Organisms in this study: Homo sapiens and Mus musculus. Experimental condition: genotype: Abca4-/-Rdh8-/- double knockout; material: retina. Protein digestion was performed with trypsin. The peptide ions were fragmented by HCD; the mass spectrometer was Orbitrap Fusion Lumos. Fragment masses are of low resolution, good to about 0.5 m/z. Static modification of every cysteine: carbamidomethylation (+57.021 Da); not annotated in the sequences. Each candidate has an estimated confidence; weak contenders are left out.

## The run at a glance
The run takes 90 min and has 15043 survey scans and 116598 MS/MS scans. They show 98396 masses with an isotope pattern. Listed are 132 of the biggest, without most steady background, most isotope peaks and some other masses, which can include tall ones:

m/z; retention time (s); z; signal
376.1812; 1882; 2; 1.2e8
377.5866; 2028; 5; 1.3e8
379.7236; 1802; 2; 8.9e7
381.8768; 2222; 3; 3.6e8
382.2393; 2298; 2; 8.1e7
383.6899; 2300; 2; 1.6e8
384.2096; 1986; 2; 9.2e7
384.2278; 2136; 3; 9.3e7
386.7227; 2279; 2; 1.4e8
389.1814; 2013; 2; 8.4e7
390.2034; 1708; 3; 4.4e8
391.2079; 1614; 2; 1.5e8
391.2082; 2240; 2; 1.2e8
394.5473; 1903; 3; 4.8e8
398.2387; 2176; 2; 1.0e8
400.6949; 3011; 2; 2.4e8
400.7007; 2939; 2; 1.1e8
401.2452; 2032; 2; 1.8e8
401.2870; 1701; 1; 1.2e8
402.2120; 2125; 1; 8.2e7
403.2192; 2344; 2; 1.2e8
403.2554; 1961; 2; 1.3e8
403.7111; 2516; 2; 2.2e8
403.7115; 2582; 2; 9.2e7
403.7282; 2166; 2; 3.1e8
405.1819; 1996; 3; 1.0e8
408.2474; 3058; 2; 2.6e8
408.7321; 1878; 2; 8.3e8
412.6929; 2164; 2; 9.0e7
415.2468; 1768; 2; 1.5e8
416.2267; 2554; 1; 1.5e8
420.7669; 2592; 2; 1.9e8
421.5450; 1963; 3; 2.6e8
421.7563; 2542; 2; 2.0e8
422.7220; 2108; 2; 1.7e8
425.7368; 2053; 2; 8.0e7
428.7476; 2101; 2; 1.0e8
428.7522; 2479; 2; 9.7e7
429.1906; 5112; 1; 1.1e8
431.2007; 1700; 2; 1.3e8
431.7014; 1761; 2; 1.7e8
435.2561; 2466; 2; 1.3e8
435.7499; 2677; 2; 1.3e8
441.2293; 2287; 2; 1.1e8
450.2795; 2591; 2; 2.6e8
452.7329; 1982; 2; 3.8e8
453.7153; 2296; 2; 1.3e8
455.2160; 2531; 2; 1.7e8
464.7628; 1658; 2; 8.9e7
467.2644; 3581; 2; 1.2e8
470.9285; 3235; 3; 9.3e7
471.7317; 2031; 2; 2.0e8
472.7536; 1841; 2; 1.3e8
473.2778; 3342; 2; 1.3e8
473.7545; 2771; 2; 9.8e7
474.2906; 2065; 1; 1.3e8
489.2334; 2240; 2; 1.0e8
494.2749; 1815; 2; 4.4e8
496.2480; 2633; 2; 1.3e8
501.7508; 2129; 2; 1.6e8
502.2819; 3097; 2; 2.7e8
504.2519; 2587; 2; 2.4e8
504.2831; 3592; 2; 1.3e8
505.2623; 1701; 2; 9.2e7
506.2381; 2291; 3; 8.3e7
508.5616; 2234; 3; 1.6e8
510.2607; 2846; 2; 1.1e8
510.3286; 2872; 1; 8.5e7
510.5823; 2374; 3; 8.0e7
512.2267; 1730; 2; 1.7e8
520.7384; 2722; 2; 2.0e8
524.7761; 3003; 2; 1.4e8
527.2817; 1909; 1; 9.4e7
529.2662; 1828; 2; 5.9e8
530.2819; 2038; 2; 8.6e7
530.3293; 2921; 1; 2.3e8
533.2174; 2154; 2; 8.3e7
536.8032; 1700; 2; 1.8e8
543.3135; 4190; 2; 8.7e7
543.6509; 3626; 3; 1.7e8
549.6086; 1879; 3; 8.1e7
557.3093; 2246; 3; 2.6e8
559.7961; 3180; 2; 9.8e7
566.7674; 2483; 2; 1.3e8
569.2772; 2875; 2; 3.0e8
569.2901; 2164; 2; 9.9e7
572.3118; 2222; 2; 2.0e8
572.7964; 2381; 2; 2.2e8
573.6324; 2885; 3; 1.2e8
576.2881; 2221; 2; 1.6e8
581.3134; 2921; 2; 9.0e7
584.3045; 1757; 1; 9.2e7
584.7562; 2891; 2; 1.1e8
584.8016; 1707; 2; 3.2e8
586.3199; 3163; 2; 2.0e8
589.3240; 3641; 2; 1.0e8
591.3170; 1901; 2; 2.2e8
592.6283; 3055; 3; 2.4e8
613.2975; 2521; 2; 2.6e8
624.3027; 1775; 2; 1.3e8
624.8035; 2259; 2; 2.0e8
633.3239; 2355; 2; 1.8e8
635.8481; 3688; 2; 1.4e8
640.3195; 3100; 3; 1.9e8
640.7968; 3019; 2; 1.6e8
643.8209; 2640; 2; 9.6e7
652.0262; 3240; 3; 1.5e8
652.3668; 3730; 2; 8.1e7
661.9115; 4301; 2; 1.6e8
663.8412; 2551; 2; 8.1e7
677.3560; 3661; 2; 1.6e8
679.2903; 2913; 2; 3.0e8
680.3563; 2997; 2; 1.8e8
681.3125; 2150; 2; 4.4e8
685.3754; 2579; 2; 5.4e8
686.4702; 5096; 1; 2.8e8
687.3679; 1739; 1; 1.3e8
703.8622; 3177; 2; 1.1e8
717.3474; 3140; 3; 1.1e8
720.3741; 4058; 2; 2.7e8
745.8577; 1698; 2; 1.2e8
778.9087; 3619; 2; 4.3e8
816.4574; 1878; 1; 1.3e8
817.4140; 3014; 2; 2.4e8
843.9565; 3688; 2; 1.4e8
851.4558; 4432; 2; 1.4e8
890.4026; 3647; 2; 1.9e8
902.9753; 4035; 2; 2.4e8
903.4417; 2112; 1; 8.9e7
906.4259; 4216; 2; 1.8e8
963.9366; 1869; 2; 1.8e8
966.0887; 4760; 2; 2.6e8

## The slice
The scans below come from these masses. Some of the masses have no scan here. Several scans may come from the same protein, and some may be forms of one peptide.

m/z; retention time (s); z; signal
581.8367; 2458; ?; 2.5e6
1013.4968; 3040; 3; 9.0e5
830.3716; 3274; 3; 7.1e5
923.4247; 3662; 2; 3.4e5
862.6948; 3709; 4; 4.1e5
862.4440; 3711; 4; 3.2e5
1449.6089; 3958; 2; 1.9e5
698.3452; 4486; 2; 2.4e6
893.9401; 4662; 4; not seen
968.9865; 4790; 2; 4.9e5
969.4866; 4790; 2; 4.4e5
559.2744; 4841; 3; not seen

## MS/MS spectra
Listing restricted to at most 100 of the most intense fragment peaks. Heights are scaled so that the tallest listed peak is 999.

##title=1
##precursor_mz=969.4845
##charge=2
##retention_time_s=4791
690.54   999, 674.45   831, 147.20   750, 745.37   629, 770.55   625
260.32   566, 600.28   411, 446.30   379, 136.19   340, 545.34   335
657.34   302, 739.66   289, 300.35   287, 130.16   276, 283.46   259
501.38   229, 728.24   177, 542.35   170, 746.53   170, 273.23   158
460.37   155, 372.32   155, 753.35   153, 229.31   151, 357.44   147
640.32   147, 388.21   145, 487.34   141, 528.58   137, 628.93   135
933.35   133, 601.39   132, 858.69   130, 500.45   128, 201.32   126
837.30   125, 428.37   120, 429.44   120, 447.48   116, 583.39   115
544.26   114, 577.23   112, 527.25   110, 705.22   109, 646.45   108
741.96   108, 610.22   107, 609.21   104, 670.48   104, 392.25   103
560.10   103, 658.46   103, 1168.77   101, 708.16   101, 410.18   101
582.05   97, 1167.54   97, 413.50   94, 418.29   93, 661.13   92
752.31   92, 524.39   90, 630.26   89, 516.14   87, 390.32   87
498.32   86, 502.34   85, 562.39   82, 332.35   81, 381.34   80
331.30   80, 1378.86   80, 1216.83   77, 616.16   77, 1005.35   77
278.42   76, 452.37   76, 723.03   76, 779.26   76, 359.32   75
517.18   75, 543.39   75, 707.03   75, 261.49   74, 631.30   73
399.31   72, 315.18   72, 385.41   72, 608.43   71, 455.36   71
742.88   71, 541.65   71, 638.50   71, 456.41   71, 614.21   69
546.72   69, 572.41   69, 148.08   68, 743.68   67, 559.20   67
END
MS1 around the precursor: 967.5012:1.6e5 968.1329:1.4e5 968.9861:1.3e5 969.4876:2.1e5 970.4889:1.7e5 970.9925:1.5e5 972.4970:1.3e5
Sequence: LDSGQVGLYPANYVEAIQ via the M+1 peak [45%]; alternatively LDSGQVGLYPAN(+0.98)YVEAIQ [40%]
Peak identities for the leading candidate: 130.16 is y(1)-NH3; 136.19 is imm(Y); 147.20 is y(1); 201.32 is a(2); 229.31 is b(2); 260.32 is y(2); 331.30 is y(3); 460.37 is y(4); 501.38 is b(5); 502.34 is b(5)+i; 572.41 is a(6); 583.39 is b(6)-NH3; 600.28 is b(6); 601.39 is b(6)+i; 657.34 is b(7); 658.46 is b(7)+i; 770.55 is b(8); 1378.86 is b(13)

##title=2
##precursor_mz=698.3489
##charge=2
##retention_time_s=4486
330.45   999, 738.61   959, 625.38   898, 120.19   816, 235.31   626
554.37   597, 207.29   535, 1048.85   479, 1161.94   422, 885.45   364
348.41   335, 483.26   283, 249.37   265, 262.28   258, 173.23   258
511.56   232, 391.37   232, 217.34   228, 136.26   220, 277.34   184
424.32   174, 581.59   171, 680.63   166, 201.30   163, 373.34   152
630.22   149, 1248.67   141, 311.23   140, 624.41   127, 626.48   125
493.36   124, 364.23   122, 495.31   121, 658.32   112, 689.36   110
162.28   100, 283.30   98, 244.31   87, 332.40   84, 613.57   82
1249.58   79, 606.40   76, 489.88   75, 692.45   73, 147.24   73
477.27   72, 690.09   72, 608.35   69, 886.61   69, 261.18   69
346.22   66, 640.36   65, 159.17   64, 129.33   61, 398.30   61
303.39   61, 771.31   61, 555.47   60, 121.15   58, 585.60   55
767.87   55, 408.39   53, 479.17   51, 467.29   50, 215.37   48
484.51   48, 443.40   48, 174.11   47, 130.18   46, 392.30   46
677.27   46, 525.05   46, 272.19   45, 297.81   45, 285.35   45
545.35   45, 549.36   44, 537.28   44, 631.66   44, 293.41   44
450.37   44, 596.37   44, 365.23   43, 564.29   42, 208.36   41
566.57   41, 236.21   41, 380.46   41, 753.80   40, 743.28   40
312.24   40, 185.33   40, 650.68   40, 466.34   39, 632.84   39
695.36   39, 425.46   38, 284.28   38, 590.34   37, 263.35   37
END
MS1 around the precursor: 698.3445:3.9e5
Sequence: FSLYFLAYEDK [99%]
Peak identities: 129.33 is y(1)-H2O; 136.26 is imm(Y); 147.24 is y(1); 207.29 is a(2); 217.34 is b(2)-H2O; 235.31 is b(2); 244.31 is y(2)-H2O; 262.28 is y(2); 330.45 is b(3)-H2O; 348.41 is b(3); 373.34 is y(3)-H2O; 391.37 is y(3); 392.30 is y(3)+i; 493.36 is b(4)-H2O; 511.56 is b(4); 554.37 is y(4); 555.47 is y(4)+i; 581.59 is y(9)^2; 608.35 is y(5)-NH3; 625.38 is y(5); 626.48 is y(5)+i; 658.32 is b(5); 689.36 is parent-H2O^2; 738.61 is y(6); 885.45 is y(7); 886.61 is y(7)+i; 1048.85 is y(8); 1161.94 is y(9); 1248.67 is y(10)

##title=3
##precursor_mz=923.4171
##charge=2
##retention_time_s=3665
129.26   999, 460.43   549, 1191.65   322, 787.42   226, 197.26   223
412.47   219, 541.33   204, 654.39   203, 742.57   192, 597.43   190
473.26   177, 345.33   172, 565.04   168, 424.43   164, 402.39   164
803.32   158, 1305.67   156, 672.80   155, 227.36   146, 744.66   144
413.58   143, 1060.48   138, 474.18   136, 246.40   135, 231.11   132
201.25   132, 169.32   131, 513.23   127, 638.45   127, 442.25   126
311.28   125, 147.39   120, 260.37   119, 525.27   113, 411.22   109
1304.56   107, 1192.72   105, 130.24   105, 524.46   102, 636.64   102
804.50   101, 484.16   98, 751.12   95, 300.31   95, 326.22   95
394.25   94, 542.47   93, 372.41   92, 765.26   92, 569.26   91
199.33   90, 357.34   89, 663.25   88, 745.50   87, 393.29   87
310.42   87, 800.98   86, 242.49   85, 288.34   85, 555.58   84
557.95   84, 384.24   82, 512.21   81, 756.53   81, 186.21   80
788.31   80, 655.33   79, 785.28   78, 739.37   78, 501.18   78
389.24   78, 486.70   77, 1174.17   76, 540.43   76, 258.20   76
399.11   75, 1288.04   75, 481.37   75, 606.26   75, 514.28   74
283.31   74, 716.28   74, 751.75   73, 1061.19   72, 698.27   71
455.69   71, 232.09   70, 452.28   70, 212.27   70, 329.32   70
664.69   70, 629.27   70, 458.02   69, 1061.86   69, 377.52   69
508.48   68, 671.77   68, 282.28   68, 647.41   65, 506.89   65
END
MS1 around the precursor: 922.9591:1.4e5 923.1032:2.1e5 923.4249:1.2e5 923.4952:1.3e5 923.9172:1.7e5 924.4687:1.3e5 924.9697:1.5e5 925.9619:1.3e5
Sequence: VPEWCLDYWHPSEK [98%]
Peak identities: 129.26 is y(1)-H2O; 147.39 is y(1); 169.32 is a(2); 197.26 is b(2); 258.20 is y(2)-H2O; 326.22 is b(3); 345.33 is y(3)-H2O; 442.25 is y(4)-H2O; 460.43 is y(4); 512.21 is b(4); 597.43 is y(5); 654.39 is b(5)-H2O; 655.33 is b(5)-H2O+i; 785.28 is b(6)

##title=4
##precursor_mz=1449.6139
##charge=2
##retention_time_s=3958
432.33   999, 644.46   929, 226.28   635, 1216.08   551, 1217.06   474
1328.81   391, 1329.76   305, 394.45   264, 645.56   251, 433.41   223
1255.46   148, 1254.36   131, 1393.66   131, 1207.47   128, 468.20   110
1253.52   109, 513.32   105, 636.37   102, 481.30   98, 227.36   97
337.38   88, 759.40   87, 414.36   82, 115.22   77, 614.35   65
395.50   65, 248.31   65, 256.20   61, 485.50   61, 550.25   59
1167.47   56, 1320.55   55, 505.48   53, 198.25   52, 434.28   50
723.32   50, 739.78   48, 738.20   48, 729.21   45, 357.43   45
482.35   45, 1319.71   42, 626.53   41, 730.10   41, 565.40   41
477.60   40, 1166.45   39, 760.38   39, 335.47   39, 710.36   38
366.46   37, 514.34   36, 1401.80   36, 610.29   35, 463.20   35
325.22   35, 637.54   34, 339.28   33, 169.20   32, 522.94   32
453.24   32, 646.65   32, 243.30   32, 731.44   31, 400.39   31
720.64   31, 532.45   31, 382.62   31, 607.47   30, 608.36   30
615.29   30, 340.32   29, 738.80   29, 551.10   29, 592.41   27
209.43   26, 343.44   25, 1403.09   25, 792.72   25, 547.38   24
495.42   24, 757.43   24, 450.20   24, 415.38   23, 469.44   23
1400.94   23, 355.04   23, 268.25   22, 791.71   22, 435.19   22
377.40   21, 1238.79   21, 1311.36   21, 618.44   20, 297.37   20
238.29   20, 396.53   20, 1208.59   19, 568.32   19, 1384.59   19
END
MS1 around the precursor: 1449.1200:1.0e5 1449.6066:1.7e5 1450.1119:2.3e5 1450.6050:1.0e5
Sequence: (+43.01)-AEPQPASSGLTDETAFSCCSDPDPSTK [75%]
Peak identities: 115.22 is b(1); 226.28 is b(2)-H2O; 248.31 is y(2); 414.36 is y(4)-H2O; 432.33 is y(4); 433.41 is y(4)+i; 547.38 is y(5); 644.46 is y(6); 645.56 is y(6)+i; 759.40 is y(7); 760.38 is y(7)+i; 1166.45 is y(10); 1253.52 is y(11)

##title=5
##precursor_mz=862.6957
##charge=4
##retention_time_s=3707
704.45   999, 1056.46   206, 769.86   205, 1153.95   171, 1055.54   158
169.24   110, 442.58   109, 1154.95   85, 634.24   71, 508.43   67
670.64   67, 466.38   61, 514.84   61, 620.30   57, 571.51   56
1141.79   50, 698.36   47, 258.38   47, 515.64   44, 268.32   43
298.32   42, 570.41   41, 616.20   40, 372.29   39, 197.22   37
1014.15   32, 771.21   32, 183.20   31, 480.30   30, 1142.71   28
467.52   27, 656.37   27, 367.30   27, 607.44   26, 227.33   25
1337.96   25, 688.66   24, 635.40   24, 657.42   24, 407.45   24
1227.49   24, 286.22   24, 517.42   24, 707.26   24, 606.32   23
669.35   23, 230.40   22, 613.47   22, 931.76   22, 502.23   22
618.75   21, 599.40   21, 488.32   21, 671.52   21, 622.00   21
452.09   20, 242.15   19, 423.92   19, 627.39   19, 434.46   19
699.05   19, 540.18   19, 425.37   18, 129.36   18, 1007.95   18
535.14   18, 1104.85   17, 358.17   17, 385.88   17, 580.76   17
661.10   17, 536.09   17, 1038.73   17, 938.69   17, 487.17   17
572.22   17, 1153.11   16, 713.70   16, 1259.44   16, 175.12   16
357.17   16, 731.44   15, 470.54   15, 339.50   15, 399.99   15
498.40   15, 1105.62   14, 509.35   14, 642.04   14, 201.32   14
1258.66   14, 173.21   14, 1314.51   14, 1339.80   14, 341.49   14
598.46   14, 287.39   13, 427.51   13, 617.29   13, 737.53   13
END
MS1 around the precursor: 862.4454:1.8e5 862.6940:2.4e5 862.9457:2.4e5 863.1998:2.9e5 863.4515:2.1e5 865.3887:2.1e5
Sequence: VTGTQFPEAPLPVPCNPNDVSHGYVTVKPGIR via the M+1 peak [65%]; alternatively VTGTQFPEAPLPVPCN(+0.98)PNDVSHGYVTVKPGIR [10%]; alternatively VTGTQFPEAPLPVPCNPN(+0.98)DVSHGYVTVKPGIR [10%]
Peak identities for the leading candidate: 183.20 is b(2)-H2O; 230.40 is a(3); 258.38 is b(3); 442.58 is y(4); 570.41 is y(5); 704.45 is y(19)^3; 707.26 is y(13)^2; 769.86 is y(21)^3; 931.76 is b(9); 1055.54 is y(19)^2; 1141.79 is b(11); 1142.71 is b(11)+i; 1153.95 is y(21)^2; 1337.96 is b(13)

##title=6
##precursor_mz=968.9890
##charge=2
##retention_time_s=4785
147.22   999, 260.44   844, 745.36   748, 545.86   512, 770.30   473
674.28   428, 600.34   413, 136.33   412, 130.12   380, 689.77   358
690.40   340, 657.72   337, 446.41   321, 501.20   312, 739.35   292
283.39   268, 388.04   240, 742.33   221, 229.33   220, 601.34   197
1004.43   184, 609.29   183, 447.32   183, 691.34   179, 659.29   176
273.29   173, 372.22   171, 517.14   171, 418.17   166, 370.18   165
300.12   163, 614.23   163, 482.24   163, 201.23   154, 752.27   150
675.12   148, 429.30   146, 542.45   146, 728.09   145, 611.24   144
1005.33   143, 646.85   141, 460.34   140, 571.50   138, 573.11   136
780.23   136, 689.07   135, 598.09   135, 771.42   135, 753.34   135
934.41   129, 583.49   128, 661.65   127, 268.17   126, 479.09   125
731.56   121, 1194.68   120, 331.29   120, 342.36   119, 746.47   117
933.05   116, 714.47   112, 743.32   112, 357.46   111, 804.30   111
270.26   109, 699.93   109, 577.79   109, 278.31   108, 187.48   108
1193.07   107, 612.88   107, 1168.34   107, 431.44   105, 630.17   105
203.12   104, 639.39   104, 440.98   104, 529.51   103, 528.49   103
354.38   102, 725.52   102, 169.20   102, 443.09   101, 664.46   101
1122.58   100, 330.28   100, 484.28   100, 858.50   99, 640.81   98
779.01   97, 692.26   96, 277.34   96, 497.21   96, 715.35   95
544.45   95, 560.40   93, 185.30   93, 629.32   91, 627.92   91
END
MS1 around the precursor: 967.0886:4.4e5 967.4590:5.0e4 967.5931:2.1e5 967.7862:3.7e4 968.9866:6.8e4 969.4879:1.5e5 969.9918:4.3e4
Sequence: LDSGQVGLYPANYVEAIQ [99%]
Peak identities: 136.33 is imm(Y); 147.22 is y(1); 201.23 is a(2); 229.33 is b(2); 260.44 is y(2); 331.29 is y(3); 460.34 is y(4); 484.28 is b(5)-NH3; 501.20 is b(5); 583.49 is b(6)-NH3; 600.34 is b(6); 601.34 is b(6)+i; 629.32 is a(7); 639.39 is b(7)-H2O; 770.30 is b(8); 771.42 is b(8)+i; 1004.43 is y(9); 1005.33 is y(9)+i

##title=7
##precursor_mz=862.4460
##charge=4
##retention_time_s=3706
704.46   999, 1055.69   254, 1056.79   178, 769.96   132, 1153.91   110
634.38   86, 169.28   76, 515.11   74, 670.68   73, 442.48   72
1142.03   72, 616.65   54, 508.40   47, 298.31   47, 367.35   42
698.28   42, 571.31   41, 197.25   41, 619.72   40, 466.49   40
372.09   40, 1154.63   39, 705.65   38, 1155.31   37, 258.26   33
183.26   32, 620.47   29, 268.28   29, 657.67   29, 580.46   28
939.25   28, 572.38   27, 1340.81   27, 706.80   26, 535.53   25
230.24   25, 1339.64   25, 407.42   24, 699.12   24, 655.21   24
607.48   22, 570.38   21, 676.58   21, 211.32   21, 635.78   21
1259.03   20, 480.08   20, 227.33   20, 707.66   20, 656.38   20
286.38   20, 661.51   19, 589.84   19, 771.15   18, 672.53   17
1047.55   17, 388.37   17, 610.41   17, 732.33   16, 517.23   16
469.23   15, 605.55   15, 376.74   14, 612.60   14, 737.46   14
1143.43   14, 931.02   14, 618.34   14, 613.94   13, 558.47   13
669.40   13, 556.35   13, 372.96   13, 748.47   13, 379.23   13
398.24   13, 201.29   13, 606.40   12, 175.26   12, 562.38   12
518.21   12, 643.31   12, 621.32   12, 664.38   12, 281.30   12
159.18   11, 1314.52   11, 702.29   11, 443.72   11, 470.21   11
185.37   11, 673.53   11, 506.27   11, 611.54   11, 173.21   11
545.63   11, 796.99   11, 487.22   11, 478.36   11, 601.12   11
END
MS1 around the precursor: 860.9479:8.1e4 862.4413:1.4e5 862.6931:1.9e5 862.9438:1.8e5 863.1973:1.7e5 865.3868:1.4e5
Sequence: VTGTQFPEAPLPVPCNPNDVSHGYVTVKPGIR [99%]
Peak identities: 183.26 is b(2)-H2O; 230.24 is a(3); 258.26 is b(3); 442.48 is y(4); 570.38 is y(5); 634.38 is b(6); 657.67 is y(12)^2; 704.46 is y(19)^3; 1055.69 is y(19)^2; 1153.91 is y(21)^2; 1259.03 is y(23)^2

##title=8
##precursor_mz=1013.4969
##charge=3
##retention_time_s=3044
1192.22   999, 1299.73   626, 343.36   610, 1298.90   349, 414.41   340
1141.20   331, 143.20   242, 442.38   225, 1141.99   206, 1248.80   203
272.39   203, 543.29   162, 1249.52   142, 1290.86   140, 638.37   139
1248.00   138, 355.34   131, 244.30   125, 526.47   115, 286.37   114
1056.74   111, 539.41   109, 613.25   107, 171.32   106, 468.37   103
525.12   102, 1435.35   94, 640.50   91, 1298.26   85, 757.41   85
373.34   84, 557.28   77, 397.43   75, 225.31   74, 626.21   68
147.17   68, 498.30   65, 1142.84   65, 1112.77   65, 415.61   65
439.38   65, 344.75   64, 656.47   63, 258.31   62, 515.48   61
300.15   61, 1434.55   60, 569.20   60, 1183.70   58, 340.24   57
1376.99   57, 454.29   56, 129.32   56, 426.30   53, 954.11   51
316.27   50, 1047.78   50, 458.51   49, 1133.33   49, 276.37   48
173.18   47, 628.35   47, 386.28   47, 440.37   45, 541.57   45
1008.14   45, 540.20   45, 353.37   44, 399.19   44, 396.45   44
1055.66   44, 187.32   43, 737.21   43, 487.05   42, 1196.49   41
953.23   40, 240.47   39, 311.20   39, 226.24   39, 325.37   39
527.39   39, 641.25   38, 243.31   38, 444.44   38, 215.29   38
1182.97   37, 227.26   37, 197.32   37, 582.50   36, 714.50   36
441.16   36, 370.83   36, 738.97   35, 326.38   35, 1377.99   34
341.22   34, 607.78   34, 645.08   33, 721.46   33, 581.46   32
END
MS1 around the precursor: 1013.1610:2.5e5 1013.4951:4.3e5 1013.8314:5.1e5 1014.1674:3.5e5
Sequence: AVDGVTLTGINQTGDQSGQN(+0.98)KPGSVSSYEK [60%]; alternatively AVDGVTLTGINQTGDQSGQNKPGSVSSYEK via the M+1 peak [10%]; alternatively AVDGVTLTGIN(+0.98)QTGDQSGQNKPGSVSSYEK [5%]
Peak identities for the leading candidate: 129.32 is y(1)-H2O; 171.32 is b(2); 272.39 is b(6)^2; 276.37 is y(2); 286.37 is b(3); 325.37 is b(4)-H2O; 343.36 is b(4); 414.41 is a(5); 439.38 is y(3); 442.38 is b(5); 515.48 is a(6); 526.47 is y(4); 527.39 is y(4)+i; 656.47 is b(7); 1056.74 is y(20)^2; 1141.20 is y(22)^2; 1192.22 is y(23)^2; 1298.90 is y(25)^2

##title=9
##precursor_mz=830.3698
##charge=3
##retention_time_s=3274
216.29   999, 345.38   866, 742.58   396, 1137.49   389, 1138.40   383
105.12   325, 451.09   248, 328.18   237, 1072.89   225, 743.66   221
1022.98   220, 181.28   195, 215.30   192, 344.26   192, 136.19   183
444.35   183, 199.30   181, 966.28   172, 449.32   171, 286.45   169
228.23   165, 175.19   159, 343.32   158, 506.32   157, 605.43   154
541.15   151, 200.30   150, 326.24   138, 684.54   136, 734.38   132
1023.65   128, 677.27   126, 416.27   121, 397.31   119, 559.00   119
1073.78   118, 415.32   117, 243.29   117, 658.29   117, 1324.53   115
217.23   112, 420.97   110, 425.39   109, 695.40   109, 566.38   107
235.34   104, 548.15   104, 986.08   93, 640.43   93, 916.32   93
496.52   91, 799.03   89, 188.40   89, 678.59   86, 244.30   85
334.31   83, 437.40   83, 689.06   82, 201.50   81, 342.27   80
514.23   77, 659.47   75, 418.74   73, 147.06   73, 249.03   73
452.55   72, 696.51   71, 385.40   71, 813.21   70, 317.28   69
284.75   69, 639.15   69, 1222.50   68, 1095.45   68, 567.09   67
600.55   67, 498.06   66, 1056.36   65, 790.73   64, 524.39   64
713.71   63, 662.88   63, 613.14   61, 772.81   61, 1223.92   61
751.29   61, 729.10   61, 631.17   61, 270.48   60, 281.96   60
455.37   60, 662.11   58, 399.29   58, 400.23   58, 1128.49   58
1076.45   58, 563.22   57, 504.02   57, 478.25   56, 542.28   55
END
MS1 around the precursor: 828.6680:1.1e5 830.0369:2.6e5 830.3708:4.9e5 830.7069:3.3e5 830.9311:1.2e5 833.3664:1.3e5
Sequence: SQEVDVAYICTESSSHEDYIR via the M+1 peak [80%]
Peak identities: 136.19 is imm(Y); 175.19 is y(1); 216.29 is b(2); 317.28 is a(3); 328.18 is b(3)-NH3; 345.38 is b(3); 444.35 is b(4); 566.38 is y(4); 640.43 is b(6)-H2O; 658.29 is b(6); 695.40 is y(5); 742.58 is y(12)^2; 799.03 is y(13)^2; 916.32 is y(15)^2; 1022.98 is y(17)^2; 1072.89 is y(18)^2; 1137.49 is y(19)^2; 1222.50 is y(10)

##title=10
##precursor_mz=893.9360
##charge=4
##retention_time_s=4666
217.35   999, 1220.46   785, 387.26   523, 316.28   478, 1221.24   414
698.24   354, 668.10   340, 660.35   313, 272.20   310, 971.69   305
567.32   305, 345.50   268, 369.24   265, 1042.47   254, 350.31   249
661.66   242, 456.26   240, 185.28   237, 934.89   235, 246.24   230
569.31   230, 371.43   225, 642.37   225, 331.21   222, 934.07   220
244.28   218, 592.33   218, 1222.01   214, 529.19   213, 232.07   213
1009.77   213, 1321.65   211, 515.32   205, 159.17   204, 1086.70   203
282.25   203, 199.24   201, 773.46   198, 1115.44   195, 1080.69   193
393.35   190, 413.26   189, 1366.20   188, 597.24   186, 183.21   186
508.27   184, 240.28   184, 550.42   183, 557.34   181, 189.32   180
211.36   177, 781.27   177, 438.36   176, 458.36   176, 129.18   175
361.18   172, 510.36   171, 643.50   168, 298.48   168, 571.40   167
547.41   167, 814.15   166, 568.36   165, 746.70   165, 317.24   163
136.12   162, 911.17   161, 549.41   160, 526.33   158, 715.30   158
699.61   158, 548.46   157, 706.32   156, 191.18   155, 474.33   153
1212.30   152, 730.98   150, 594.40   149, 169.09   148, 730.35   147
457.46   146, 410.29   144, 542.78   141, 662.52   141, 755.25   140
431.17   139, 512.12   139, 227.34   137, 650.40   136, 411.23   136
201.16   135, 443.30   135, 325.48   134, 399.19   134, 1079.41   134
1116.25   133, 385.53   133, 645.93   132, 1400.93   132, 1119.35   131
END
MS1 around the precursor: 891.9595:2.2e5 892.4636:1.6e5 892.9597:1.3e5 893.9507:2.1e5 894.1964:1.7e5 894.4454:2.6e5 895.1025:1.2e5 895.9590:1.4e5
Sequence: SEVACLLASSDPLAQISEDKPYAELWMGTHPR via the M+1 peak [65%]; alternatively SEVACLLASSDPLAQ(+0.98)ISEDKPYAELWMGTHPR [15%]
The extra dalton could be deamidation or an isotope peak.
Peak identities for the leading candidate: 136.12 is imm(Y); 159.17 is imm(W); 272.20 is y(2); 316.28 is b(3); 369.24 is b(4)-H2O; 387.26 is b(4); 510.36 is y(4); 567.32 is y(5); 642.37 is b(6)-H2O; 660.35 is b(6); 698.24 is y(6); 773.46 is b(7); 971.69 is y(26)^3; 1220.46 is y(21)^2

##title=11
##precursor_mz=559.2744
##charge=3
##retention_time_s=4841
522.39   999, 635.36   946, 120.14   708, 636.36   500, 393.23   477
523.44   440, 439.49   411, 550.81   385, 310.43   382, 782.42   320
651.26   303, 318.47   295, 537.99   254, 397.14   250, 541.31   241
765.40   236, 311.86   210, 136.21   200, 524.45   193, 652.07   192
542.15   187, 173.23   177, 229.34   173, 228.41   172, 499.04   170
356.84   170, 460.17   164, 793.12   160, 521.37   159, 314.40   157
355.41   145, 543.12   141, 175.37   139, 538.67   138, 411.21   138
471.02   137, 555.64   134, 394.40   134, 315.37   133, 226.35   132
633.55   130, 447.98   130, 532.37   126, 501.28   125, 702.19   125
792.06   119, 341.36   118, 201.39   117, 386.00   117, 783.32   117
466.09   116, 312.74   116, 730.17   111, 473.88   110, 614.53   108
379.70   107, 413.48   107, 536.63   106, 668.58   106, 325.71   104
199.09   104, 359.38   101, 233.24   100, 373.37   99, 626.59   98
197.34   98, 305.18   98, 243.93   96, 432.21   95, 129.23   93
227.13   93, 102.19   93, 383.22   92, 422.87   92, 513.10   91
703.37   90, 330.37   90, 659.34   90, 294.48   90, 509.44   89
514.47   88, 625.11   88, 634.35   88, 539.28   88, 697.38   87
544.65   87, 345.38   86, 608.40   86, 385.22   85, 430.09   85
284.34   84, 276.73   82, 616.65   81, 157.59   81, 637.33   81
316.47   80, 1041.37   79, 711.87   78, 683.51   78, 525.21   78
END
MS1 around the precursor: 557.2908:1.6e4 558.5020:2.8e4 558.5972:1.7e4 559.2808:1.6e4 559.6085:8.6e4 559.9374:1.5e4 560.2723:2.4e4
Sequence: DGHIDINEFLEAFR [99%]
Peak identities: 120.14 is imm(F); 383.22 is b(7)^2; 393.23 is y(3); 394.40 is y(3)+i; 522.39 is y(4); 523.44 is y(4)+i; 635.36 is y(5); 636.36 is y(5)+i; 651.26 is b(6); 765.40 is b(7); 782.42 is y(6); 783.32 is y(6)+i; 1041.37 is b(9)

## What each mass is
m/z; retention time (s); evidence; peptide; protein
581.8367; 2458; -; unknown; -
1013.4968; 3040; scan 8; AVDGVTLTGINQTGDQSGQN(+0.98)KPGSVSSYEK (uncertain); a variant or close relative of Pacsin2, if the peptide is right
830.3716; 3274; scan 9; SQEVDVAYICTESSSHEDYIR via the M+1 peak (uncertain); Blvra, if the peptide is right
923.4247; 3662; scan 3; VPEWCLDYWHPSEK; Ndufb9
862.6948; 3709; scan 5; VTGTQFPEAPLPVPCNPNDVSHGYVTVKPGIR via the M+1 peak (modification uncertain); Ephx2
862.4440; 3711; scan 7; VTGTQFPEAPLPVPCNPNDVSHGYVTVKPGIR; Ephx2
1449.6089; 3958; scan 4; (+43.01)-AEPQPASSGLTDETAFSCCSDPDPSTK (uncertain); Glo1, if the peptide is right
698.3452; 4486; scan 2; FSLYFLAYEDK; Glo1
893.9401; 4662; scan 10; SEVACLLASSDPLAQISEDKPYAELWMGTHPR via the M+1 peak (uncertain); Mpi, if the peptide is right
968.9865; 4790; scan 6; LDSGQVGLYPANYVEAIQ; Pacsin2
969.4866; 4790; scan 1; LDSGQVGLYPANYVEAIQ via the M+1 peak (modification uncertain); Pacsin2
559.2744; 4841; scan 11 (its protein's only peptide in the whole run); DGHIDINEFLEAFR; Ppef2 (rests on one peptide)